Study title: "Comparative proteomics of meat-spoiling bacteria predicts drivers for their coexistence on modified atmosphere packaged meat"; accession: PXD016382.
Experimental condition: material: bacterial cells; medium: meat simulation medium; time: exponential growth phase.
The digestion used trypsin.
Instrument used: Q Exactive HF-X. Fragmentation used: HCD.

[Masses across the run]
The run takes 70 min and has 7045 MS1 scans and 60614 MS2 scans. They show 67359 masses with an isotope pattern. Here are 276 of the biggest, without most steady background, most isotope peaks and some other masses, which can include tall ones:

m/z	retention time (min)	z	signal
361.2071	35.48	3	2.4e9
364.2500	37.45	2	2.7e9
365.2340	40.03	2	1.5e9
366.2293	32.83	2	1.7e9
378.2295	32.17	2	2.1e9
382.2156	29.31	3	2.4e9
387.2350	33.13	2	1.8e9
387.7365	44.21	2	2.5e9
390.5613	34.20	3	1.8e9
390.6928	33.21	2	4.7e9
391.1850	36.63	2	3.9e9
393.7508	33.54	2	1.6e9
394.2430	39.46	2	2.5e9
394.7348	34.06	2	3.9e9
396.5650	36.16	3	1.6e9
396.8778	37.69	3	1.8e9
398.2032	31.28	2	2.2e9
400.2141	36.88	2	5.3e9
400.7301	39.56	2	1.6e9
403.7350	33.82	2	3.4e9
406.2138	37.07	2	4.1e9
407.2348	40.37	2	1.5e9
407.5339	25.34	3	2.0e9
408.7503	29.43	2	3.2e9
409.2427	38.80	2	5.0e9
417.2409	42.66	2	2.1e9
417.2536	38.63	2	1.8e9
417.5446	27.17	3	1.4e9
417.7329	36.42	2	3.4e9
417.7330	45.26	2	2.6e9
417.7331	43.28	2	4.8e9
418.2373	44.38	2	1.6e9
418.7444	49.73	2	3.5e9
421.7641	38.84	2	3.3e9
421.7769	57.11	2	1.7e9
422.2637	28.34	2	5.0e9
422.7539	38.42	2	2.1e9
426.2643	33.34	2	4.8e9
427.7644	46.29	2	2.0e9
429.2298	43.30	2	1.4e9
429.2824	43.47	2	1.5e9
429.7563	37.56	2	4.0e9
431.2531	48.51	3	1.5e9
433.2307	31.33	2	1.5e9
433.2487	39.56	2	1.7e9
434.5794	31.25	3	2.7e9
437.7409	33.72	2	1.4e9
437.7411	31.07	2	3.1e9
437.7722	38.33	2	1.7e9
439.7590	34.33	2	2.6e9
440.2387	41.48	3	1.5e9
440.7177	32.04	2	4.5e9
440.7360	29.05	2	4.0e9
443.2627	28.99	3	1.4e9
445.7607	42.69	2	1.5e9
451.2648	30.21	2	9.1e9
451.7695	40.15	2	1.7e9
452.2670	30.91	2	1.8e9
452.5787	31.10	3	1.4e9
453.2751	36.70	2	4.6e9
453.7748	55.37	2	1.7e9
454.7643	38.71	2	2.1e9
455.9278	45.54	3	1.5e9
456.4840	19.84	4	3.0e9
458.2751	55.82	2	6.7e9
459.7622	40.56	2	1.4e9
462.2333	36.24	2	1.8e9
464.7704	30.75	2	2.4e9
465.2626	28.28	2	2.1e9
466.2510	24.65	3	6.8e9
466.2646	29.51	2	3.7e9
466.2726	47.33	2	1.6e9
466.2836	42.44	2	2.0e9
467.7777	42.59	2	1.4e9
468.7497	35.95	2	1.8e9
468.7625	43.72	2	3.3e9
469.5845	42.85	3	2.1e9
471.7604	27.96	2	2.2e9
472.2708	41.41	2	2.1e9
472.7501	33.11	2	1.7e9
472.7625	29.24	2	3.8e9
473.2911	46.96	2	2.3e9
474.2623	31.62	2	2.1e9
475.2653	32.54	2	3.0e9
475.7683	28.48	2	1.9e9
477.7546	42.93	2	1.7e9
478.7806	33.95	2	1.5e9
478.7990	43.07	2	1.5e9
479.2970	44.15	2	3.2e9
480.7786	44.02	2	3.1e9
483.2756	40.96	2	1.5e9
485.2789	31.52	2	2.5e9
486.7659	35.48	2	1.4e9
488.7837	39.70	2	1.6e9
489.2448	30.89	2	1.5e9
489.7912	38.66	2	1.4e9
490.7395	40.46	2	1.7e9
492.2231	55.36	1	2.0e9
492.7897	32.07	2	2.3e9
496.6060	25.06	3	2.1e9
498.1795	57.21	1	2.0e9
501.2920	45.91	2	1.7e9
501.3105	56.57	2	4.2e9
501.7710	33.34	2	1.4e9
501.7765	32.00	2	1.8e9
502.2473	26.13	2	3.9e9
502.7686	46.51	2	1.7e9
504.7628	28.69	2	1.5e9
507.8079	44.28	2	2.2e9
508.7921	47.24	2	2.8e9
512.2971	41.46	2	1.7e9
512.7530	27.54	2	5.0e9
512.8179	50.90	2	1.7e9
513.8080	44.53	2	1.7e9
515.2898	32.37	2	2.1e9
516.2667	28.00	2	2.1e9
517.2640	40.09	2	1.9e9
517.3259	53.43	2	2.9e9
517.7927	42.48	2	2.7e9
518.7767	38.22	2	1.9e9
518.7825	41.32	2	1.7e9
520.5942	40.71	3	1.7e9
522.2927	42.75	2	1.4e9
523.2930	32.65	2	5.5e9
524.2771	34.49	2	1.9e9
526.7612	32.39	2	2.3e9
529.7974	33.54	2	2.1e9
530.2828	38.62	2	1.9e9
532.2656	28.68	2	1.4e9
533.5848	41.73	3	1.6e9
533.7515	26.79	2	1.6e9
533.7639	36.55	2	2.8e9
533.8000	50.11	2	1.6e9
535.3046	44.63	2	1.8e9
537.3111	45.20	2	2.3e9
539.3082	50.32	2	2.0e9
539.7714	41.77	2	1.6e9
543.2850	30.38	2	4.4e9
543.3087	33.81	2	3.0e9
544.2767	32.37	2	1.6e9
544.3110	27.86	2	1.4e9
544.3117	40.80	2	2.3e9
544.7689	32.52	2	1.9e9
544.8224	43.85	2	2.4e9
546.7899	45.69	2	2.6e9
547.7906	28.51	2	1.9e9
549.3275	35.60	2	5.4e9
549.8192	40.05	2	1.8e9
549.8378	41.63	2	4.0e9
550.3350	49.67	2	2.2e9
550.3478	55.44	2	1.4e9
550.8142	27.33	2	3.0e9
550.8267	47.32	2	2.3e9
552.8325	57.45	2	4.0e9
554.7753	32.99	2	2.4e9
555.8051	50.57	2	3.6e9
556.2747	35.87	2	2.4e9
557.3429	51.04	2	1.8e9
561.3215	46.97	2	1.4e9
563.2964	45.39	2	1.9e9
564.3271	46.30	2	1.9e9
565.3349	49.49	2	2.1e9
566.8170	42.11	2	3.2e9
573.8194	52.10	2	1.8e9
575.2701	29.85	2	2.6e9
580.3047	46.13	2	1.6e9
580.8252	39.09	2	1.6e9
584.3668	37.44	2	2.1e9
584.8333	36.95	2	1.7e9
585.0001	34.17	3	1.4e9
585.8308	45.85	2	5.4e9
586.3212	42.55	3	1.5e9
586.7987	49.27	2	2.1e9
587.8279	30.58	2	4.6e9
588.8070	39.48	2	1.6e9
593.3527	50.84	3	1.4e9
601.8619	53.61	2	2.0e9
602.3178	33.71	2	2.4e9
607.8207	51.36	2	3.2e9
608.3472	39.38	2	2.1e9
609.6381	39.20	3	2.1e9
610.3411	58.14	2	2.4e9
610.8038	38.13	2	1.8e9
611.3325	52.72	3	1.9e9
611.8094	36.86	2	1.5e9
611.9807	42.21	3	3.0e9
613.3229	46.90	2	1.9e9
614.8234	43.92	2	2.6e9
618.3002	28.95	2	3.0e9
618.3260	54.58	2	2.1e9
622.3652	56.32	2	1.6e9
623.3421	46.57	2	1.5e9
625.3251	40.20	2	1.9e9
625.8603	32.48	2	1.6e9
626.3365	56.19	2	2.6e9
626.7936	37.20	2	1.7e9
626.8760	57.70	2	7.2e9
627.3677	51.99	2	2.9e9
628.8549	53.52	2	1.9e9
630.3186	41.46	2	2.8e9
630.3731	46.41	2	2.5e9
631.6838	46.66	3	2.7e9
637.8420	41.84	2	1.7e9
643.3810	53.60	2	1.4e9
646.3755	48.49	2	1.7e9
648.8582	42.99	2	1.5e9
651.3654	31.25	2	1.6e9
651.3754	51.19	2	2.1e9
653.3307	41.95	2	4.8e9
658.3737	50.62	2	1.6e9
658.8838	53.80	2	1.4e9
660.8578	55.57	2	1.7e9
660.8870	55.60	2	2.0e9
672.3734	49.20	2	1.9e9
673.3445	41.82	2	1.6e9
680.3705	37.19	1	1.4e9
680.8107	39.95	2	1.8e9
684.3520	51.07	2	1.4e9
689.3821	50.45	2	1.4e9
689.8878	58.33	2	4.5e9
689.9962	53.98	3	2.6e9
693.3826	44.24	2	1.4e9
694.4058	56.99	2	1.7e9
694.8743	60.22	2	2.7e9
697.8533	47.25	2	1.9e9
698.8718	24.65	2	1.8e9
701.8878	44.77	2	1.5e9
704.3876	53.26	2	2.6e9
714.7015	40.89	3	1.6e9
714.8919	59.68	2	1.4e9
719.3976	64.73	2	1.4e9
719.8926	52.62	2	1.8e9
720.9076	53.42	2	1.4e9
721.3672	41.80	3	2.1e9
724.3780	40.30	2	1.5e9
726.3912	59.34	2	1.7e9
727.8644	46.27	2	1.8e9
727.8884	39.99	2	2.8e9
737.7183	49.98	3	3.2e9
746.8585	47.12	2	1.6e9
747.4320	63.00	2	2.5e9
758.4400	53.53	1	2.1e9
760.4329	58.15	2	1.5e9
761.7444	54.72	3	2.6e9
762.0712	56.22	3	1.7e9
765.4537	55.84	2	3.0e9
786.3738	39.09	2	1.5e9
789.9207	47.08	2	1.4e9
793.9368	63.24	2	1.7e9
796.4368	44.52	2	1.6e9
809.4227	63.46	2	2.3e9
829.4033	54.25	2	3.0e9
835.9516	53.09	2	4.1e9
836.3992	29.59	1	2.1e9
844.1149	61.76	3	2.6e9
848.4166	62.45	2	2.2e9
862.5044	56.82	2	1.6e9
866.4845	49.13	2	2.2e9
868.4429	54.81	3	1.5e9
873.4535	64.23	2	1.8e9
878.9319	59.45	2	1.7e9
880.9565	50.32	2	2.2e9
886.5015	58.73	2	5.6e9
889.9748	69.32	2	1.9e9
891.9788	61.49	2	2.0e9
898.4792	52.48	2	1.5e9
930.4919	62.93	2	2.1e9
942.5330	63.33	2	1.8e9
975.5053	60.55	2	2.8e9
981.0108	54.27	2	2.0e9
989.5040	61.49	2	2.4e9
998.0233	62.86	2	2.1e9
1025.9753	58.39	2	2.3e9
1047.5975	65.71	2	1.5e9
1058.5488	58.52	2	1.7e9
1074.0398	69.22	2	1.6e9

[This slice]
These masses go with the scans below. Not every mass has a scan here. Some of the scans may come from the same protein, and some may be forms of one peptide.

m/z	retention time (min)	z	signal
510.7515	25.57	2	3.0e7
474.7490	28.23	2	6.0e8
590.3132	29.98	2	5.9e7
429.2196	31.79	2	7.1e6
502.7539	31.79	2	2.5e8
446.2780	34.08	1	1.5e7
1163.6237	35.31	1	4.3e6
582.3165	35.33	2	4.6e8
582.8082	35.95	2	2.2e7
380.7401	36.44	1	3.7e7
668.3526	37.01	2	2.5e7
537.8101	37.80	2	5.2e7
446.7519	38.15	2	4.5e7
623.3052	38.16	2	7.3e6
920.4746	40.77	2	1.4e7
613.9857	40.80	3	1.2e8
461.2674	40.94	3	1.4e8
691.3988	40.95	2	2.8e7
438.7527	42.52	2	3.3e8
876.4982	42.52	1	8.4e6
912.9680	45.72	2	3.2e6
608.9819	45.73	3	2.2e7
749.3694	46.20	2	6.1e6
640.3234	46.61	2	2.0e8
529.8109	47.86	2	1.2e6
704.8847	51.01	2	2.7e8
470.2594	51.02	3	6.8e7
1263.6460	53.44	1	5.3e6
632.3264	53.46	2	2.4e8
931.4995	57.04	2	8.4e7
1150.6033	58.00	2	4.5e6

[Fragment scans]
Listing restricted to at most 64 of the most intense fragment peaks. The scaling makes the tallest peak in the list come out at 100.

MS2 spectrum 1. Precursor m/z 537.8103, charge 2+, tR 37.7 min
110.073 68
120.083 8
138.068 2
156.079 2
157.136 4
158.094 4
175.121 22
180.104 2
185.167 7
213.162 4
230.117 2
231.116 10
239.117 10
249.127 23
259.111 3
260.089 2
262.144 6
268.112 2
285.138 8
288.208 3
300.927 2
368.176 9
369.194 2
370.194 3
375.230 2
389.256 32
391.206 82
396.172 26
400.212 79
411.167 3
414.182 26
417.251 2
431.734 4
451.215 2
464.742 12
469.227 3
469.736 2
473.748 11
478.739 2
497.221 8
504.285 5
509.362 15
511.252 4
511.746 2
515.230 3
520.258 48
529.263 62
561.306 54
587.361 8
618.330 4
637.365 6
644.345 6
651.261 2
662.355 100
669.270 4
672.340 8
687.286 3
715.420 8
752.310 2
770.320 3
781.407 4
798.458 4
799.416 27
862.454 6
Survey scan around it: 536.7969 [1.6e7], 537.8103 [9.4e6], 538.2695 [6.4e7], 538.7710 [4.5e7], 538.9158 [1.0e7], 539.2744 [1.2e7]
Best hit: VLM(ox)QGIIER
Confidence in the match: almost certain
Alternative assignments: -
From: Acetate kinase (ackA, A0AB35G0G8)
Peaks accounted for: y1-NH3 158.094; y1 175.121; a2 185.167; b2 213.162; y3 417.251; y7^2+ 431.734; y5 587.361; y6 715.420; y7-CH4SO 798.458; y7 862.454

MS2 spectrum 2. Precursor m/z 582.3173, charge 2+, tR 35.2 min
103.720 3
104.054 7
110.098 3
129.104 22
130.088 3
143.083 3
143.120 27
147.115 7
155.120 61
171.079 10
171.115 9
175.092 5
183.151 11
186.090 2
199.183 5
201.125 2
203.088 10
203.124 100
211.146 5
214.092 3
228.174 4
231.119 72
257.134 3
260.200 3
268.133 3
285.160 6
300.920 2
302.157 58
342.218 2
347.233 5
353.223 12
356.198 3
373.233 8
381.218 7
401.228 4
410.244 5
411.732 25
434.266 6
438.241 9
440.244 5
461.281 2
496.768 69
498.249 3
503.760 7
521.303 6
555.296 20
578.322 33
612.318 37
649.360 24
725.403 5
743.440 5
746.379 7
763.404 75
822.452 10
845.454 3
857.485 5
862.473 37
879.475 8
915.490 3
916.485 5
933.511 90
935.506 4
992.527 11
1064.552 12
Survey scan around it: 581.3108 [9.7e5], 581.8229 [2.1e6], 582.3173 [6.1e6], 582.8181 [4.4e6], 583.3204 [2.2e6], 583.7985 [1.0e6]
Best hit: VMAVNAGSSSLK
Confidence in the match: almost certain
Alternative assignments: -
From: Acetate kinase (ackA, A0AB35G0G8)
Peaks accounted for: imm(M) 104.054; y1-H2O 129.104; y1-NH3 130.088; int. AV-CO 143.120; y1 147.115; int. AV 171.115; int. MA-CO 175.092; int. NA 186.090; int. SL 201.125; int. MA 203.088; a2 203.124; b2 231.119; y2 260.200; int. AVN 285.160; b3 302.157; y3 347.233; int. AVNA 356.198; a4 373.233; b4 401.228; y4 434.266; b5-NH3 498.249; y5 521.303; y6 578.322; y7 649.360; y8-NH3 746.379; y8 763.404; y9-NH3 845.454; y9 862.473; y10-NH3 916.485; y10 933.511; y11 1064.552

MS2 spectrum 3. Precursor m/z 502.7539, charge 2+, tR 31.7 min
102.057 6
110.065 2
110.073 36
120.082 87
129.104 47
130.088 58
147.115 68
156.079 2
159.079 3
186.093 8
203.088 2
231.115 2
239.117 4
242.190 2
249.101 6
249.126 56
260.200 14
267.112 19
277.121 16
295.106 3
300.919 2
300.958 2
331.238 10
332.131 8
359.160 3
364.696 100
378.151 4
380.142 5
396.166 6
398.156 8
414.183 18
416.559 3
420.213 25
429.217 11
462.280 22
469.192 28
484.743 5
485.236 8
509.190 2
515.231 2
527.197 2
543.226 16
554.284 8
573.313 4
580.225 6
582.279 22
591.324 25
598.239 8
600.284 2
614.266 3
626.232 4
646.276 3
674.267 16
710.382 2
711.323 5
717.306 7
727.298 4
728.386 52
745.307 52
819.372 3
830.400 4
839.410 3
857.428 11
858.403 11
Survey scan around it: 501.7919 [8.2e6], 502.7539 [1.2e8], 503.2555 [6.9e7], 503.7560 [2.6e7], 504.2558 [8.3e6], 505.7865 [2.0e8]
Best hit: FEHEMAIK
Confidence in the match: almost certain
Alternative assignments: -
From: Acetate kinase (ackA, A0AB35G0G8)
Peaks accounted for: imm(E) 102.057; imm(H) 110.073; imm(F) 120.082; y1-H2O 129.104; y1-NH3 130.088; y1 147.115; int. MA 203.088; int. EH-CO 239.117; y2-H2O 242.190; int. EH-H2O 249.101; a2 249.126; y2 260.200; int. EH 267.112; b2 277.121; y3 331.238; int. EMA 332.131; y6^2+ 364.696; int. HEM-H2O 380.142; int. HEM 398.156; b3 414.183; y7-H2O^2+ 420.213; y7^2+ 429.217; y4 462.280; int. HEMA 469.192; a4 515.231; int. EHEM 527.197; b4 543.226; y5-H2O 573.313; y5 591.324; a5 646.276; b5 674.267; a6 717.306; b6-H2O 727.298; y6 728.386; b6 745.307; y7-H2O 839.410; y7 857.428

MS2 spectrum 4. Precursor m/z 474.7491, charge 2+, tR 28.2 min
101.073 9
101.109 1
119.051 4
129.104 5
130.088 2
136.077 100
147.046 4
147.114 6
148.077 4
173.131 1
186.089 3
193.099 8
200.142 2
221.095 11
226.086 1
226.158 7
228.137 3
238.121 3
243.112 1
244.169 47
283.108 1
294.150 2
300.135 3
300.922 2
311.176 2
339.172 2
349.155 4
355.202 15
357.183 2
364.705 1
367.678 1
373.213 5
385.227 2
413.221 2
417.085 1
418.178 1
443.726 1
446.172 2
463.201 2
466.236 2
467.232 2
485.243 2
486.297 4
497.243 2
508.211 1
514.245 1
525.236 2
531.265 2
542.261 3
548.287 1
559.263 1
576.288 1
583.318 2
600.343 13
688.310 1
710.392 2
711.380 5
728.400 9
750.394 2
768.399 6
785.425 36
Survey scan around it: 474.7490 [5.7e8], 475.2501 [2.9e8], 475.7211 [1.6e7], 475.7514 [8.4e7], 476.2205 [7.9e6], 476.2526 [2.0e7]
Best hit: YGQNIEPK
Confidence in the match: almost certain
Alternative assignments: -
From: Acetate kinase (ackA, A0AB35G0G8)
Peaks accounted for: imm(Q) 101.073; imm(K) 101.109; y1-H2O 129.104; y1-NH3 130.088; imm(Y) 136.077; y1 147.114; int. GQ 186.089; a2 193.099; int. NI-CO 200.142; b2 221.095; y2-H2O 226.158; int. NI 228.137; int. QN 243.112; y2 244.169; int. GQN 300.135; int. NIE-H2O 339.172; b3 349.155; y3-H2O 355.202; int. NIE 357.183; y6^2+ 364.705; y3 373.213; int. GQNI 413.221; b4-NH3 446.172; b4 463.201; precursor-NH3^2+ 466.236; int. QNIE 485.243; y4 486.297; a5 548.287; b5-NH3 559.263; b5 576.288; y5-NH3 583.318; y5 600.343; y6-H2O 710.392; y6-NH3 711.380; y6 728.400; y7-NH3 768.399; y7 785.425

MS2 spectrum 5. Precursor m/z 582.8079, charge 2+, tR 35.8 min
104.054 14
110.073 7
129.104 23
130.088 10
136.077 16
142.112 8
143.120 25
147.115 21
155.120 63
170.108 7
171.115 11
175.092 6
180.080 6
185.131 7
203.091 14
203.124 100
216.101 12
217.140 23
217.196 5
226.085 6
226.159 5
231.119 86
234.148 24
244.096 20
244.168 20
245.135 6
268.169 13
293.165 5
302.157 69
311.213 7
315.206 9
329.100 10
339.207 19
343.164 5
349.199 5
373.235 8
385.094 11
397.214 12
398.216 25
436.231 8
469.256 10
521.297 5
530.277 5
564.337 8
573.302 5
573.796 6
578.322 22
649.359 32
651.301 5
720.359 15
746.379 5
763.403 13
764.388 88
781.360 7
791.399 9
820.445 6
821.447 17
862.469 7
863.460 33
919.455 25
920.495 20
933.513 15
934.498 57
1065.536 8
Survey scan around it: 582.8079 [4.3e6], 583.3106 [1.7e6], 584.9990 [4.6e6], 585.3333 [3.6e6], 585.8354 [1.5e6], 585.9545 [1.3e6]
Against scan 2, the neutral mass is about 0.98 Da heavier. Recurring here: scan 2's b2, b3, y1, y5, y6 and y7. Shifted by that mass: scan 2's y8 to 764.388, y9 to 863.460, y10 to 934.498, y11 to 1065.536.
Best hit: VMAVN(deam)AGSSSLK
Confidence in the match: almost certain
Alternative assignments: -
From: Acetate kinase (ackA, A0AB35G0G8)
Peaks accounted for: imm(M) 104.054; y1-H2O 129.104; y1-NH3 130.088; int. AV-CO 143.120; y1 147.115; int. AV 171.115; a2 203.124; int. AGS 216.101; b2 231.119; int. N(deam)AG 244.096; b3 302.157; int. VN(deam)AG 343.164; y5 521.297; precursor-H2O^2+ 573.796; y6 578.322; y7 649.359; y8-H2O 746.379; y8 764.388; y9 863.460; y10 934.498; y11 1065.536

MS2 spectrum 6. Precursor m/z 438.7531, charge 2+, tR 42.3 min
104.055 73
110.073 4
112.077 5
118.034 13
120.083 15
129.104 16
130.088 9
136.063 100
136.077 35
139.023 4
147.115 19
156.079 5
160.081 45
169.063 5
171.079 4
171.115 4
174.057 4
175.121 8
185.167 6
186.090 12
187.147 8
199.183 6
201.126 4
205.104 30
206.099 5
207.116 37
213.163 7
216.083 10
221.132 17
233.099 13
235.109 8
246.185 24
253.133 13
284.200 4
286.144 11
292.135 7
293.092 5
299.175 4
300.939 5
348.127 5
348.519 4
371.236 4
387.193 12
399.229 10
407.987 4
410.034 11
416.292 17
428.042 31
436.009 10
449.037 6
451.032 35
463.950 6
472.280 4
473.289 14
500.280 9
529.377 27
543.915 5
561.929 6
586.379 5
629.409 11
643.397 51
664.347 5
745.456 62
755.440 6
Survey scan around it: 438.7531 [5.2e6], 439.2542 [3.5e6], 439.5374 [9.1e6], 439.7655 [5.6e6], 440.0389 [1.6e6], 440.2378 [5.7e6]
Best hit: MTDLGIVK
Confidence in the match: almost certain
Alternative assignments: -
From: Acetate kinase (ackA, A0AB35G0G8)
Peaks accounted for: imm(M) 104.055; y1-H2O 129.104; y1-NH3 130.088; y1 147.115; a2 205.104; b2 233.099; y2 246.185; int. LGI 284.200; int. DLG 286.144; b3 348.127; int. TDLG 387.193; int. DLGI 399.229; y4 416.292; y5 529.377; y7 745.456

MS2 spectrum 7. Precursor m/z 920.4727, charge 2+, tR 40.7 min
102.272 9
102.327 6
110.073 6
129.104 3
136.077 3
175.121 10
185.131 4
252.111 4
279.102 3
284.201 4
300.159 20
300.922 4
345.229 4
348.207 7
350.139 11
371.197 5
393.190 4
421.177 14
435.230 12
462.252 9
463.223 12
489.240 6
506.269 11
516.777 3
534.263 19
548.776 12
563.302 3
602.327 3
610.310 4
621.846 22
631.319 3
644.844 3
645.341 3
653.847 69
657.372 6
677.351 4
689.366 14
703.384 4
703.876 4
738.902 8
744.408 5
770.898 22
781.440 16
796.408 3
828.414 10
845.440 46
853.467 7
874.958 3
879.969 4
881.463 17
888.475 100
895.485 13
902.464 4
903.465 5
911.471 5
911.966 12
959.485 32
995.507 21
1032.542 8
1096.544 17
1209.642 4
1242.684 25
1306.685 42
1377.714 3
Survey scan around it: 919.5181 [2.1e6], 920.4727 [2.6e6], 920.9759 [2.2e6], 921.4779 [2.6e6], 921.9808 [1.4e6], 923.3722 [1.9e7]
Best hit: LADYAPLHNPANAM(ox)GIR
Confidence in the match: almost certain
Alternative assignments: -
From: Acetate kinase (ackA, A0AB35G0G8)
Peaks accounted for: imm(H) 110.073; imm(Y) 136.077; y1 175.121; b2 185.131; int. HN 252.111; int. DY 279.102; b3 300.159; y3 345.229; int. PLH 348.207; int. ADY 350.139; int. ADYA 421.177; a4 435.230; int. PLHN 462.252; b4 463.223; a5 506.269; y10-CH4SO^2+ 516.777; b5 534.263; y10^2+ 548.776; y5 563.302; y12-CH4SO^2+ 621.846; b6 631.319; y12^2+ 653.847; y6 677.351; y13^2+ 689.366; y14-CH4SO^2+ 738.902; b7 744.408; y14^2+ 770.898; y8-CH4SO 781.440; y15-CH4SO^2+ 796.408; y15^2+ 828.414; y8 845.440; a8 853.467; b8 881.463; precursor-CH4SO^2+ 888.475; y9-CH4SO 895.485; precursor-H2O^2+ 911.471; precursor-NH3^2+ 911.966; y9 959.485; b9 995.507; y10-CH4SO 1032.542; y10 1096.544; y11 1209.642; y12-CH4SO 1242.684; y12 1306.685; y13 1377.714

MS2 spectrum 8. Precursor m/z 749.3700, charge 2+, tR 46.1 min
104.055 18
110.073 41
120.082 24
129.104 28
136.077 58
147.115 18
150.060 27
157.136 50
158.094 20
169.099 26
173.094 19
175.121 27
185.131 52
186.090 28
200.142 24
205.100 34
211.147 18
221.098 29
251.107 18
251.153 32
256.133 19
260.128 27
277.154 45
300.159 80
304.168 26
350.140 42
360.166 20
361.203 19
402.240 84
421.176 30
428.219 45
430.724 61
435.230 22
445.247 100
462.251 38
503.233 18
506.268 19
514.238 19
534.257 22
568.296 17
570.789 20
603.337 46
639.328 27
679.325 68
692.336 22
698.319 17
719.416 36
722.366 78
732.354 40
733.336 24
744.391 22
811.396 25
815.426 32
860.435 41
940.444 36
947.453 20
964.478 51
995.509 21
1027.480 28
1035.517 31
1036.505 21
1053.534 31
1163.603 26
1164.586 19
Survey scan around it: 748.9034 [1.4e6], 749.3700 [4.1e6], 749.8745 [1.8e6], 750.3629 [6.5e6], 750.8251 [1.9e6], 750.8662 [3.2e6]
Compared with scan 7, the neutral mass is about 342.21 Da lighter. The peaks in common include that scan's b2, b3, b5 and b9. Shifted by that mass: scan 7's y5 to 221.098 (y2 here), y8 to 503.233 (y5 here), y12 to 964.478 (y9 here), y13 to 1035.517 (y10 here).
Best hit: LADYAPLHNPANAM
Confidence in the match: almost certain
Alternative assignments: -
From: Acetate kinase (ackA, A0AB35G0G8)
Peaks accounted for: imm(M) 104.055; imm(H) 110.073; imm(Y) 136.077; y1 150.060; a2 157.136; b2 185.131; y2 221.098; b3 300.159; int. ADY 350.140; int. ADYA 421.176; int. YAPL 445.247; int. PLHN 462.251; y5 503.233; a5 506.268; b5 534.257; b12^2+ 639.328; y9-NH3 947.453; y9 964.478; b9 995.509; y10 1035.517; b11 1163.603

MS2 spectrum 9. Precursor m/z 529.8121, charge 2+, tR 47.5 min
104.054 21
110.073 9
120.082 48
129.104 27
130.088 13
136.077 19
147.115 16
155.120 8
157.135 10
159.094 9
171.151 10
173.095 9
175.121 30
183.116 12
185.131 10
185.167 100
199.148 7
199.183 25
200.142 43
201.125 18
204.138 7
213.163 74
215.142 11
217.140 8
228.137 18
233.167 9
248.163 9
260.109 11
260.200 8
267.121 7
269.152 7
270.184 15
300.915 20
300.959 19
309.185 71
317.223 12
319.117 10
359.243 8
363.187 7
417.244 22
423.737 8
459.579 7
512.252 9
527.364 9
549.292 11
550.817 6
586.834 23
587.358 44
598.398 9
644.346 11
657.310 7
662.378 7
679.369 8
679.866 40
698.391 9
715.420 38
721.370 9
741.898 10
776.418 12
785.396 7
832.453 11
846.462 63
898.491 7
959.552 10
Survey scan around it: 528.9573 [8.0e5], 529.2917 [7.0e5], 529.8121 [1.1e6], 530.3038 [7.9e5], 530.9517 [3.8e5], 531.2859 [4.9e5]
Against scan 1, this peptide measures about 16.00 Da lighter. Recurring here: that scan's b2, y1, y5 and y6. Shifted by that mass, divided by the ion's charge: that scan's y7 to 846.462, y7^2+ to 423.737.
Best hit: VLMQGIIER
Confidence in the match: almost certain
Alternative assignments: -
From: Acetate kinase (ackA, A0AB35G0G8)
Peaks accounted for: imm(M) 104.054; y1 175.121; a2 185.167; b2 213.163; y7^2+ 423.737; y5 587.358; y6-NH3 698.391; y6 715.420; y7 846.462; y8 959.552

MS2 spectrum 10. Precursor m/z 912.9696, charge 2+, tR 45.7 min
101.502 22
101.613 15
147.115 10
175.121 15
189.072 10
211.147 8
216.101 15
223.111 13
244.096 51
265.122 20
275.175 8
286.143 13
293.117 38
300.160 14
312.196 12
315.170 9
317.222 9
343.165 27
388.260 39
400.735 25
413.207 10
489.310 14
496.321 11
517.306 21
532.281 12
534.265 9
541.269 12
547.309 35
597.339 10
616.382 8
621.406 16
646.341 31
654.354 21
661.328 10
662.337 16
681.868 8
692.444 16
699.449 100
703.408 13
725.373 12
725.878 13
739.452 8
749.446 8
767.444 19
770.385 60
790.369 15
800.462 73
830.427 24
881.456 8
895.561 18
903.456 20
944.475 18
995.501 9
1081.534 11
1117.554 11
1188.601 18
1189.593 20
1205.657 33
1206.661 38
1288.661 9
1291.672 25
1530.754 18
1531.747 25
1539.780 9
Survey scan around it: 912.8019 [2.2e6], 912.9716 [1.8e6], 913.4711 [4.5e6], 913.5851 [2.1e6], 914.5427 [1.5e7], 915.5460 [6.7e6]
Compared with scan 7, the neutral mass is about 15.01 Da lighter. Shared peaks include that scan's b3, b5, b8, b9 and y1. Moved by the same mass, divided by the ion's charge: scan 7's y6 to 662.337, y8 to 830.427, y9 to 944.475, y10 to 1081.534, y10^2+ to 541.269.
Best hit: LADYAPLHNPAN(deam)AMGIR
Confidence in the match: almost certain
Alternative assignments: -
From: Acetate kinase (ackA, A0AB35G0G8)
Peaks accounted for: y1 175.121; b3 300.160; b5 534.265; y10^2+ 541.269; y5 547.309; y12^2+ 646.341; y6 662.337; y13^2+ 681.868; y8 830.427; b8 881.456; y9 944.475; b9 995.501; y10 1081.534; y12 1291.672

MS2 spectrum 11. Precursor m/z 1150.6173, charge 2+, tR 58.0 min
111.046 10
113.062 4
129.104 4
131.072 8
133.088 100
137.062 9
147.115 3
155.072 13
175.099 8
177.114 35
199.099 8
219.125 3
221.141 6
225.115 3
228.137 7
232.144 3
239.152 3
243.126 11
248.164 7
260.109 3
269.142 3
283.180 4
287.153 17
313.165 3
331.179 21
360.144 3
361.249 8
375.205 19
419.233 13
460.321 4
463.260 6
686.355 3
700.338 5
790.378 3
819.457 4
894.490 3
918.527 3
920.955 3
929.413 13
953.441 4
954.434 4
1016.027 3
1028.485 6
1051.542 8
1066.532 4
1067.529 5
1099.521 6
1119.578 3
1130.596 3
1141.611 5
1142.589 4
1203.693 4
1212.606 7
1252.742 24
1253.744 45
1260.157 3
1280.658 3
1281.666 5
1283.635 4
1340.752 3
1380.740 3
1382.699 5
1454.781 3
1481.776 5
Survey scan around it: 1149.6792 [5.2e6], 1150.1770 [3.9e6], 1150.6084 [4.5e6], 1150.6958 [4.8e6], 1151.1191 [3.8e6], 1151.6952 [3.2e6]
Best hit: VVAGGEWFNHSVVVTEEVLTK
Confidence in the match: highly likely
Alternative assignments: -
From: Acetate kinase (ackA, A0AB35G0G8)
Peaks accounted for: y1-H2O 129.104; y1 147.115; y2 248.164; y3 361.249; y4 460.321; y7 819.457; y15^2+ 894.490; y8 918.527; b17^2+ 920.955; y18^2+ 1016.027; y19^2+ 1051.542; precursor-H2O^2+ 1141.611; y11 1203.693; b12 1283.635; y12 1340.752; b13 1382.699; b14 1481.776
Looks chimeric with: MIDDDSEIVTIIYGENTNQK, 2+, precursor 1149.56. Ions: y7 790.378; y8 953.441; y9 1066.532; y11 1280.658

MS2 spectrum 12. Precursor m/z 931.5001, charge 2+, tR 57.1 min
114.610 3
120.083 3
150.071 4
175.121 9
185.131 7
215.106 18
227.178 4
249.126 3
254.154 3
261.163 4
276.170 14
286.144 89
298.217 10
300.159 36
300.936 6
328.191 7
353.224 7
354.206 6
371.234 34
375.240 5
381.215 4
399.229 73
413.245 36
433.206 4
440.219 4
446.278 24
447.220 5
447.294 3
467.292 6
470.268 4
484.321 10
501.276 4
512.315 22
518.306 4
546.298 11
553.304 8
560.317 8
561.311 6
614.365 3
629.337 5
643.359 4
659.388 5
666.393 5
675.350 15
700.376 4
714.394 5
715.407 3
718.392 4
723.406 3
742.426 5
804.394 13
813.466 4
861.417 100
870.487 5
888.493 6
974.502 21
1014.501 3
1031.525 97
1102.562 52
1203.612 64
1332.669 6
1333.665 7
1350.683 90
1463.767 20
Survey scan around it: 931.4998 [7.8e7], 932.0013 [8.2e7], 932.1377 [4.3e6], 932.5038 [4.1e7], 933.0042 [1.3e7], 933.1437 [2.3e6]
Best hit: VDALIFTAGIGENDAVTR
Confidence in the match: almost certain
Alternative assignments: -
From: a variant or close relative of Acetate kinase (ackA, A0AB35G0G8)
Peaks accounted for: imm(F) 120.083; y1 175.121; int. AL 185.131; b2 215.106; int. LI 227.178; int. FT 249.126; int. IF 261.163; y2 276.170; b3 286.144; int. ALI 298.217; int. DAL 300.159; a4 371.234; y3 375.240; b4-H2O 381.215; b4 399.229; int. DALI 413.245; y4 446.278; a5 484.321; b5 512.315; y5 561.311; b6 659.388; y6 675.350; b7-H2O 742.426; y7 804.394; b8-H2O 813.466; y8 861.417; b9-H2O 870.487; b9 888.493; y9 974.502; y10-NH3 1014.501; y10 1031.525; y11 1102.562; y12 1203.612; y13-H2O 1332.669; y13-NH3 1333.665; y13 1350.683; y14 1463.767

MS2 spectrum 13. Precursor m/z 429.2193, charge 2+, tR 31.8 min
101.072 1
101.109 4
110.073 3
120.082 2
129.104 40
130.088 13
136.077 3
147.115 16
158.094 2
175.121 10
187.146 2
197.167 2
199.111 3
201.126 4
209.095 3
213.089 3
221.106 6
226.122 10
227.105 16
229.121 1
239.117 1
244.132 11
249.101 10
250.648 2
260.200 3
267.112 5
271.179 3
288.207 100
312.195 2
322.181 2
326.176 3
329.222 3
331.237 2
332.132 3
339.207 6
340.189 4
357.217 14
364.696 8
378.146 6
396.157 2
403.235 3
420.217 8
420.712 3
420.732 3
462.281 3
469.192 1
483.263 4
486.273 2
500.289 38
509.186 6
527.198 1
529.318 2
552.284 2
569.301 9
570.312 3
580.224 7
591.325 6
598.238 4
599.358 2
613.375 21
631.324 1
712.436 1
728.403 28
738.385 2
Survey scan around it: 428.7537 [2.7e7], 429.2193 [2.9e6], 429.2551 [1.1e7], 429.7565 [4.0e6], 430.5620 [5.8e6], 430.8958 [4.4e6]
Compared with scan 3, this peptide measures about 147.07 Da lighter. The two peak together, so the shorter may have broken off the longer in the ion source. Recurring here: that scan's y1, y2, y3, y4, y5 and y6^2+. Moved by the same mass: that scan's b3 to 267.112 (b2 here), b4 to 396.157 (b3 here), b5 to 527.198 (b4 here), b6 to 598.238 (b5 here).
Best hit: EHEMAIK
Confidence in the match: almost certain
Alternative assignments: -
From: Acetate kinase (ackA, A0AB35G0G8)
Peaks accounted for: imm(K) 101.109; imm(H) 110.073; y1-H2O 129.104; y1-NH3 130.088; y1 147.115; a2 239.117; b2-H2O 249.101; y2 260.200; b2 267.112; y3 331.237; y6^2+ 364.696; b3-H2O 378.146; b3 396.157; precursor-H2O^2+ 420.217; y4 462.281; b4-H2O 509.186; b4 527.198; b5-H2O 580.224; y5 591.325; b5 598.238

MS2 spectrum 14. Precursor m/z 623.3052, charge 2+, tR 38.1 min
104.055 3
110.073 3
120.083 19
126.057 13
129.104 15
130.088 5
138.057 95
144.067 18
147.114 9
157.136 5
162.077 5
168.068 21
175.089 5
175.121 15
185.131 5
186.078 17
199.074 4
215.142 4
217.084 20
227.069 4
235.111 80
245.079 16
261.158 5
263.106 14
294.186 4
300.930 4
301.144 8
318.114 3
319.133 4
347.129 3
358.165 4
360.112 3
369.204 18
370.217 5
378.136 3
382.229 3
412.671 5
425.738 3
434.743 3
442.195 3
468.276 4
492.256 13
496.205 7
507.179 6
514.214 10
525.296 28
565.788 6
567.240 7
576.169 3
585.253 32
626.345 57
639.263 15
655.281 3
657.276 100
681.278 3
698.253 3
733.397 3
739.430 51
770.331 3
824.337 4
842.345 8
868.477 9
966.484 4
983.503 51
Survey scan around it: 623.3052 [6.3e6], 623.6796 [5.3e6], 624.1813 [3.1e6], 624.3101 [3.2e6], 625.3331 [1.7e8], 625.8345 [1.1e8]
Best hit: DFN(deam)EITGVGHR
Confidence in the match: almost certain
Alternative assignments: -
From: Acetate kinase (ackA, A0AB35G0G8)
Peaks accounted for: imm(H) 110.073; imm(F) 120.083; y1 175.121; int. IT 215.142; int. N(deam)E-CO 217.084; int. N(deam)E-H2O 227.069; a2 235.111; int. N(deam)E 245.079; b2 263.106; int. N(deam)EI 358.165; y3 369.204; y7^2+ 370.217; b3 378.136; y8-H2O^2+ 425.738; y8^2+ 434.743; y4 468.276; y9^2+ 492.256; b4 507.179; y5 525.296; y10^2+ 565.788; y6 626.345; y7 739.430; y8 868.477; y9-NH3 966.484; y9 983.503

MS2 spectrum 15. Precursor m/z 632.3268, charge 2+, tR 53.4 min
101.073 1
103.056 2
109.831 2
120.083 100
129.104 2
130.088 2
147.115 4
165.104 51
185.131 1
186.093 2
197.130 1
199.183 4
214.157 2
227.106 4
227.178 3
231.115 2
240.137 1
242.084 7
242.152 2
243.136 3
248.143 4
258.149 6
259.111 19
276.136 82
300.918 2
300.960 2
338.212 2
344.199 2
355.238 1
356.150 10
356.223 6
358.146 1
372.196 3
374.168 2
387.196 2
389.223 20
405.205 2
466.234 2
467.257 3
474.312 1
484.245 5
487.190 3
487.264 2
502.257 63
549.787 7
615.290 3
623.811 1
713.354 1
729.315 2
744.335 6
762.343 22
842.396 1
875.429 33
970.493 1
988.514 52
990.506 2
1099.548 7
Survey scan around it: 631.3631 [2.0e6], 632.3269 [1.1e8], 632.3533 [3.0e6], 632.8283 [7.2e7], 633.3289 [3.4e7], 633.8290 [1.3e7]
Best hit: FQLLEMPEEK
Confidence in the match: almost certain
Alternative assignments: -
From: Acetate kinase (ackA, A0AB35G0G8)
Peaks accounted for: imm(Q) 101.073; imm(F) 120.083; y1-H2O 129.104; y1-NH3 130.088; y1 147.115; int. LL-CO 199.183; int. QL-CO 214.157; int. PE 227.106; int. LL 227.178; int. QL 242.152; int. LE 243.136; a2 248.143; y2-H2O 258.149; b2-NH3 259.111; b2 276.136; int. LLE-H2O 338.212; int. QLL 355.238; int. PEE 356.150; int. LLE 356.223; int. EMP 358.146; b3-NH3 372.196; y3-H2O 387.196; b3 389.223; y3 405.205; y4-H2O 484.245; int. EMPE 487.190; int. LLEM 487.264; y4 502.257; y9-H2O^2+ 549.787; y5-H2O 615.290; precursor-NH3^2+ 623.811; y6-H2O 744.335; y6 762.343; y7 875.429; y8 988.514; y9-NH3 1099.548

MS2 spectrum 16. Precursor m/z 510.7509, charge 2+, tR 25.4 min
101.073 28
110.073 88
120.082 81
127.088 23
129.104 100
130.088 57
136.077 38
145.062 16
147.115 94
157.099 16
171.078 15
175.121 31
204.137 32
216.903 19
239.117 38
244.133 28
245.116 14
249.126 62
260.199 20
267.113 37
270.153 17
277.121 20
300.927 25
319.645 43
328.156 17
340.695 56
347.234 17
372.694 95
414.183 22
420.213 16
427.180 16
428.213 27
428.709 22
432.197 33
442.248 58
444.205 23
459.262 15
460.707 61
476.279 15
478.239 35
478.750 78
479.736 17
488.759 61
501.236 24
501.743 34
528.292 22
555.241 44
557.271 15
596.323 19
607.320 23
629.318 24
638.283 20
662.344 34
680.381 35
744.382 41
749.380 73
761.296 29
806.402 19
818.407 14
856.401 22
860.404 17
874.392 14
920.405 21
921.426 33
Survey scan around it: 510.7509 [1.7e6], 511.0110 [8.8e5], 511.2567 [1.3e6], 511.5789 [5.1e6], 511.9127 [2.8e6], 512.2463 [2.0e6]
Best hit: FEHEMSIK
Confidence in the match: about even
Alternative assignments: -
Peaks accounted for: imm(H) 110.073; imm(F) 120.082; y1-H2O 129.104; y1-NH3 130.088; y1 147.115; a2 249.126; y2 260.199; b2 277.121; y3 347.234; y6^2+ 372.694; b3 414.183; y7-H2O^2+ 428.213; precursor-H2O^2+ 501.743; y5 607.320; y6 744.382; b6 761.296; y7-NH3 856.401; b7 874.392

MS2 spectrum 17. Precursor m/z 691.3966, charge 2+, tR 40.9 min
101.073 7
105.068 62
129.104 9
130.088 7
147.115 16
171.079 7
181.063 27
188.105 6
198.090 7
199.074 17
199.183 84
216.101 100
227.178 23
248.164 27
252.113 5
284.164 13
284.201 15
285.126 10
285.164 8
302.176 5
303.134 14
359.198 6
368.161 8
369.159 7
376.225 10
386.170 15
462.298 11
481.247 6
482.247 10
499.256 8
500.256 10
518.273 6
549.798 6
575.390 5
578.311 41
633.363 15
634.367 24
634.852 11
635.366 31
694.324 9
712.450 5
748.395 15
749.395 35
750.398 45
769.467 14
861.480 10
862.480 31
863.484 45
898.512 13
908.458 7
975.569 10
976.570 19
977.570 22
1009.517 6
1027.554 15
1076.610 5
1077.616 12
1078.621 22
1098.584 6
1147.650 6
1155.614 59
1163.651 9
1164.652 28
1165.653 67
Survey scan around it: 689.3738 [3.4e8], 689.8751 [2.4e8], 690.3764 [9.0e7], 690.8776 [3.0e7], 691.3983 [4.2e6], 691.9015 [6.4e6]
Best hit: LIGAEEGHITLTK
Confidence in the match: almost certain
Alternative assignments: -
From: a variant or close relative of Acetate kinase (ackA, A0AB35G0G8)
Peaks accounted for: y1-H2O 129.104; y1-NH3 130.088; y1 147.115; a2 199.183; b2 227.178; y2 248.164; b3 284.201; y4 462.298; y10^2+ 549.798; y11^2+ 578.311; y12^2+ 634.852; y6 712.450; y7 769.467; y8 898.512; y9 1027.554; y10 1098.584; y11 1155.614

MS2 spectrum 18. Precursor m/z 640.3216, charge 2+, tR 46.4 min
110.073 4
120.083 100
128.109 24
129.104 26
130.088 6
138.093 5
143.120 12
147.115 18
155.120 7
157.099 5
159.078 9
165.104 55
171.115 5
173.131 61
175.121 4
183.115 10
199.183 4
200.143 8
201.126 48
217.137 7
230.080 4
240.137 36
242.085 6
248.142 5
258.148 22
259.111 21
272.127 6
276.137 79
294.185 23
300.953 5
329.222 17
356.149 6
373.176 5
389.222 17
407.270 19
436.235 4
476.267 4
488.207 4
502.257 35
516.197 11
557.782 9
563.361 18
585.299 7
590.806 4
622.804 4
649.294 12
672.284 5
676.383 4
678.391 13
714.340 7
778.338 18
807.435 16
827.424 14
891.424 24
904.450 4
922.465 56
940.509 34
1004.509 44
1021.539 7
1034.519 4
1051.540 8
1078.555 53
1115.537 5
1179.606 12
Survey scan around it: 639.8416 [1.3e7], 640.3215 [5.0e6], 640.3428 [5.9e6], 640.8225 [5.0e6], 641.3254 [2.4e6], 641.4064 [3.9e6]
Relative to scan 15, this peptide measures about 15.99 Da heavier. Shared peaks include scan 15's b2, b3, y1 and y4. Shifted by that mass: scan 15's y6 to 778.338, y7 to 891.424, y8 to 1004.509.
Best hit: FQLLEM(ox)PEEK
Confidence in the match: almost certain
Alternative assignments: -
From: Acetate kinase (ackA, A0AB35G0G8)
Peaks accounted for: imm(F) 120.083; y1-H2O 129.104; y1-NH3 130.088; y1 147.115; a2 248.142; y2-H2O 258.148; b2-NH3 259.111; b2 276.137; int. PEE 356.149; b3 389.222; y4 502.257; y9-H2O^2+ 557.782; y5 649.294; y6-CH4SO 714.340; y6 778.338; y7-CH4SO 827.424; y7 891.424; y8-CH4SO 940.509; y8 1004.509; y9-NH3 1115.537

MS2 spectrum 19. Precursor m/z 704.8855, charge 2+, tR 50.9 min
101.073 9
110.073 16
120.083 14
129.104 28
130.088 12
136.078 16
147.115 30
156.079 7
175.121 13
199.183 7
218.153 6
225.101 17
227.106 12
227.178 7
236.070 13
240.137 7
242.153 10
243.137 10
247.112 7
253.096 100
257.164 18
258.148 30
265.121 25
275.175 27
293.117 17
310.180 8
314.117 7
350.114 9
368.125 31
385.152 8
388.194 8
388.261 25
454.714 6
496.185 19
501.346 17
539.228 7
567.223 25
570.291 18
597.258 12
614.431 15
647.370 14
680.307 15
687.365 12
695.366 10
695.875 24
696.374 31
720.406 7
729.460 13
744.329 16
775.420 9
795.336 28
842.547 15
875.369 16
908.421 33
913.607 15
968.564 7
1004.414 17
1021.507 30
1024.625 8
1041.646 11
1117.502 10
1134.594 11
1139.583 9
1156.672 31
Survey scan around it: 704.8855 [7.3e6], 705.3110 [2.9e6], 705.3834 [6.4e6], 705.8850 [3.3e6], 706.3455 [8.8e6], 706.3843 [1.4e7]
Best hit: DHDQAIDILLQK
Confidence in the match: almost certain
Alternative assignments: -
From: Acetate kinase (ackA, A0AB35G0G8)
Peaks accounted for: imm(Q) 101.073; imm(H) 110.073; y1-H2O 129.104; y1-NH3 130.088; y1 147.115; int. IL-CO 199.183; a2 225.101; int. IL 227.178; int. LQ 242.153; b2 253.096; y2-H2O 257.164; y2-NH3 258.148; y2 275.175; b3-H2O 350.114; b3 368.125; y3 388.261; b8^2+ 454.714; b4 496.185; y4 501.346; a5 539.228; b5 567.223; y5 614.431; y11^2+ 647.370; b6 680.307; precursor-H2O^2+ 695.875; precursor-NH3^2+ 696.374; y6 729.460; b7 795.336; y7 842.547; b8 908.421; b9 1021.507; y9-NH3 1024.625; y9 1041.646; b10 1134.594; y10 1156.672
Looks chimeric with: EYIEMFGDDYK, 2+, precursor 705.31. Ions: b2 293.117; y2 310.180; y5 597.258; y6 744.329; y7 875.369; y8 1004.414; y9 1117.502

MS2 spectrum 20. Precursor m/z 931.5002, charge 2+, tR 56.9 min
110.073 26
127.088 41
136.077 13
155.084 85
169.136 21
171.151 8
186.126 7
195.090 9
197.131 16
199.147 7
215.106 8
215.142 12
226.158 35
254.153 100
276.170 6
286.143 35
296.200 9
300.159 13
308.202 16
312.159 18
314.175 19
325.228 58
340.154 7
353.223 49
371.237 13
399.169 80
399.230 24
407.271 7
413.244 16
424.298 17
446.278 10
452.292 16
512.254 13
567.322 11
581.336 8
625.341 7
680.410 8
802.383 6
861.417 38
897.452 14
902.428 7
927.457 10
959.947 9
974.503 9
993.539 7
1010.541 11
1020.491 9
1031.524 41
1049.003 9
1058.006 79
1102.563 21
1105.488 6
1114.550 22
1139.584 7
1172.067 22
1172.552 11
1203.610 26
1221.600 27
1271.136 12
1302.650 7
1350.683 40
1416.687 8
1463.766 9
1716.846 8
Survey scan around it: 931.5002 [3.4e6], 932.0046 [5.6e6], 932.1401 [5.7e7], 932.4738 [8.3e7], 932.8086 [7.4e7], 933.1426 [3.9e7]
Same precursor as scan 12 and at about the same time. The peaks in common include scan 12's y4, y8, y9, y10, y11, y12, y13 and y14.
Best hit: VDALIFTAGIGENDAVTR
Confidence in the match: almost certain
Alternative assignments: -
From: a variant or close relative of Acetate kinase (ackA, A0AB35G0G8)
Peaks accounted for: b2 215.106; y2 276.170; b3 286.143; int. DAL 300.159; a4 371.237; b4 399.230; int. DALI 413.244; y4 446.278; y8 861.417; y9 974.503; y10 1031.524; y11 1102.563; y12 1203.610; y13 1350.683; y14 1463.766
Looks chimeric with: GPVVVDIPVDYSHNYELGSQLIHGEG, 3+, precursor 932.14. Ions: b2 155.084; b3 254.153; b4 353.223; y4 399.169; b5 452.292; y5 512.254; b6 567.322; y6 625.341; b7 680.410; y9 897.452; y10 1010.541; y11 1139.584; y12 1302.650; y13 1416.687

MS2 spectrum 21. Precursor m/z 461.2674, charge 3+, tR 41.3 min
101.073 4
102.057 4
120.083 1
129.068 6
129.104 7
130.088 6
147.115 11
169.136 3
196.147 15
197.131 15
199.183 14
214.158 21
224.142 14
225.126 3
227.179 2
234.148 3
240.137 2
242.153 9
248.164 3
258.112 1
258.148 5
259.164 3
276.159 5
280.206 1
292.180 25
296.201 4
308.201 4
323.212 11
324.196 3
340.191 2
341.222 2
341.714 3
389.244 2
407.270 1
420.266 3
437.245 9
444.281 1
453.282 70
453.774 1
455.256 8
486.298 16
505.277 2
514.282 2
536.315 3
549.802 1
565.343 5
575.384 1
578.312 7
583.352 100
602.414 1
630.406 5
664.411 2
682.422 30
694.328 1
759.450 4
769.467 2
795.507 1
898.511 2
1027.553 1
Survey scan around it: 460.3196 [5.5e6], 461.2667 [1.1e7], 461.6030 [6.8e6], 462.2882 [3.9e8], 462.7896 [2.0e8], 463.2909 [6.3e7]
The same neutral mass as scan 17, in a different charge state and at about the same time. The peaks in common include that scan's b2, y1, y2, y7, y8, y9, y10^2+ and y11^2+.
Best hit: LIGAEEGHITLTK
Confidence in the match: highly likely
Alternative assignments: -
From: a variant or close relative of Acetate kinase (ackA, A0AB35G0G8)
Peaks accounted for: imm(E) 102.057; y1-H2O 129.104; y1-NH3 130.088; y1 147.115; a2 199.183; b2 227.179; y2 248.164; y9-H2O^2+ 505.277; y9^2+ 514.282; y10^2+ 549.802; y5 575.384; y11^2+ 578.312; y7 769.467; y8 898.511; y9 1027.553

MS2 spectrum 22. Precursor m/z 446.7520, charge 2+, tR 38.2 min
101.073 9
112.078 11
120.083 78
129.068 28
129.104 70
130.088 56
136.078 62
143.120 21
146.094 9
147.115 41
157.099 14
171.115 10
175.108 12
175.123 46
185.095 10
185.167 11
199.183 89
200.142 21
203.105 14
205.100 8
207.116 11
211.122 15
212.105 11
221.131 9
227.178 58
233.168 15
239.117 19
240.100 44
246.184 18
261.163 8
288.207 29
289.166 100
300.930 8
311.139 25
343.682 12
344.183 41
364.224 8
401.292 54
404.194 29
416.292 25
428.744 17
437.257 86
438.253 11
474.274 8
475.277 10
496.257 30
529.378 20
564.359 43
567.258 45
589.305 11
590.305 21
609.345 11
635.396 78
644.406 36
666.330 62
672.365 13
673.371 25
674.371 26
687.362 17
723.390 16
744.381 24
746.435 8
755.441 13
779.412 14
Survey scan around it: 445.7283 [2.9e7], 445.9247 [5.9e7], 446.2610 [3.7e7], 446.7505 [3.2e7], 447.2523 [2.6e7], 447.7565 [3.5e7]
Against scan 6, this peptide measures about 16.00 Da heavier. Recurring here: scan 6's y1, y2, y4 and y5.
Best hit: M(ox)TDLGIVK
Confidence in the match: highly likely
Alternative assignments: -
From: Acetate kinase (ackA, A0AB35G0G8)
Peaks accounted for: y1-H2O 129.104; y1-NH3 130.088; y1 147.115; b2-CH4SO 185.095; y2 246.184; y7-H2O^2+ 364.224; y4 416.292; y5 529.378; y6 644.406

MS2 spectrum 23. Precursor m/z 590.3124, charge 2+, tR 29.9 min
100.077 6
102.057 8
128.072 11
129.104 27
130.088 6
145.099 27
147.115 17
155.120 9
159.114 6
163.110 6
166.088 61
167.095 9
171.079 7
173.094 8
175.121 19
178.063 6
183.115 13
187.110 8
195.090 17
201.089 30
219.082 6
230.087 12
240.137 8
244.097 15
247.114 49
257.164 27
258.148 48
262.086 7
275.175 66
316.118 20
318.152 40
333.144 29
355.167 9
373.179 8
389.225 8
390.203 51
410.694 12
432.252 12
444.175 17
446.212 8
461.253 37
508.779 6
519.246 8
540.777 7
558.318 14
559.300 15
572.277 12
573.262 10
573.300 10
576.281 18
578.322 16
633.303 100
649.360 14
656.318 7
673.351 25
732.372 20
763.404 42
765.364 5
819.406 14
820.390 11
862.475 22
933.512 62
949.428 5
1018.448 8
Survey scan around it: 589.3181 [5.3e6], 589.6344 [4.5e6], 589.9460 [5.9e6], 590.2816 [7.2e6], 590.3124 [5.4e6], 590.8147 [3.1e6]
Against scan 2, this peptide measures about 15.99 Da heavier. The peaks in common include scan 2's y1, y6, y7, y8, y9 and y10. Moved by the same mass: scan 2's b2 to 247.114, b3 to 318.152.
Best hit: VM(ox)AVNAGSSSLK
Confidence in the match: almost certain
Alternative assignments: -
From: Acetate kinase (ackA, A0AB35G0G8)
Peaks accounted for: y1-H2O 129.104; y1-NH3 130.088; y1 147.115; b2-CH4SO 183.115; b2 247.114; b3 318.152; y11-CH4SO^2+ 508.779; y11^2+ 540.777; y6 578.322; y7 649.360; y8 763.404; y9 862.475; y10 933.512

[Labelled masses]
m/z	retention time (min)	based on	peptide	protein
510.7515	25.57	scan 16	FEHEMSIK (uncertain)	-
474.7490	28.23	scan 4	YGQNIEPK	ackA
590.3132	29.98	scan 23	VM(ox)AVNAGSSSLK	ackA
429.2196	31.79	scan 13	EHEMAIK	ackA
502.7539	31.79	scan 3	FEHEMAIK	ackA
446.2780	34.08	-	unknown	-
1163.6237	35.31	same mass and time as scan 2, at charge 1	VMAVNAGSSSLK	ackA
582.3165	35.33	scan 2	VMAVNAGSSSLK	ackA
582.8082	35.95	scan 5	VMAVN(deam)AGSSSLK	ackA
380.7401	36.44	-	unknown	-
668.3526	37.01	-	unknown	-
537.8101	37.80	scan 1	VLM(ox)QGIIER	ackA
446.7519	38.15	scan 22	M(ox)TDLGIVK	ackA
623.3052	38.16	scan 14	DFN(deam)EITGVGHR	ackA
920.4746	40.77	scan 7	LADYAPLHNPANAM(ox)GIR	ackA
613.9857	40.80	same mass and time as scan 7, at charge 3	LADYAPLHNPANAM(ox)GIR	ackA
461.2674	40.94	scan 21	LIGAEEGHITLTK	a variant or close relative of ackA
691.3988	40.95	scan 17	LIGAEEGHITLTK	a variant or close relative of ackA
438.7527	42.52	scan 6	MTDLGIVK	ackA
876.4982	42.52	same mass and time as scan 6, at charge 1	MTDLGIVK	ackA
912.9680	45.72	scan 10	LADYAPLHNPAN(deam)AMGIR	ackA
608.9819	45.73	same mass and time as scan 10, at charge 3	LADYAPLHNPAN(deam)AMGIR	ackA
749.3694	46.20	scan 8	LADYAPLHNPANAM	ackA
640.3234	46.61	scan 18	FQLLEM(ox)PEEK	ackA
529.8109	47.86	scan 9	VLMQGIIER	ackA
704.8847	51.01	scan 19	DHDQAIDILLQK	ackA
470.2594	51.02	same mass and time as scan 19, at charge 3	DHDQAIDILLQK	ackA
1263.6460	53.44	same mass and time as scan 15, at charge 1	FQLLEMPEEK	ackA
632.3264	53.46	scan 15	FQLLEMPEEK	ackA
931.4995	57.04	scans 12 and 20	VDALIFTAGIGENDAVTR	a variant or close relative of ackA
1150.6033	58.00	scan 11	VVAGGEWFNHSVVVTEEVLTK	ackA

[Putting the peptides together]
- Scans 1, 2, 3, 4, 5, 6, 7, 8, 9, 10, 11, 12, 13, 14, 15, 17, 18, 19, 20, 21, 22 and 23: 14 peptides of Acetate kinase (ackA, A0AB35G0G8) or of its close relatives.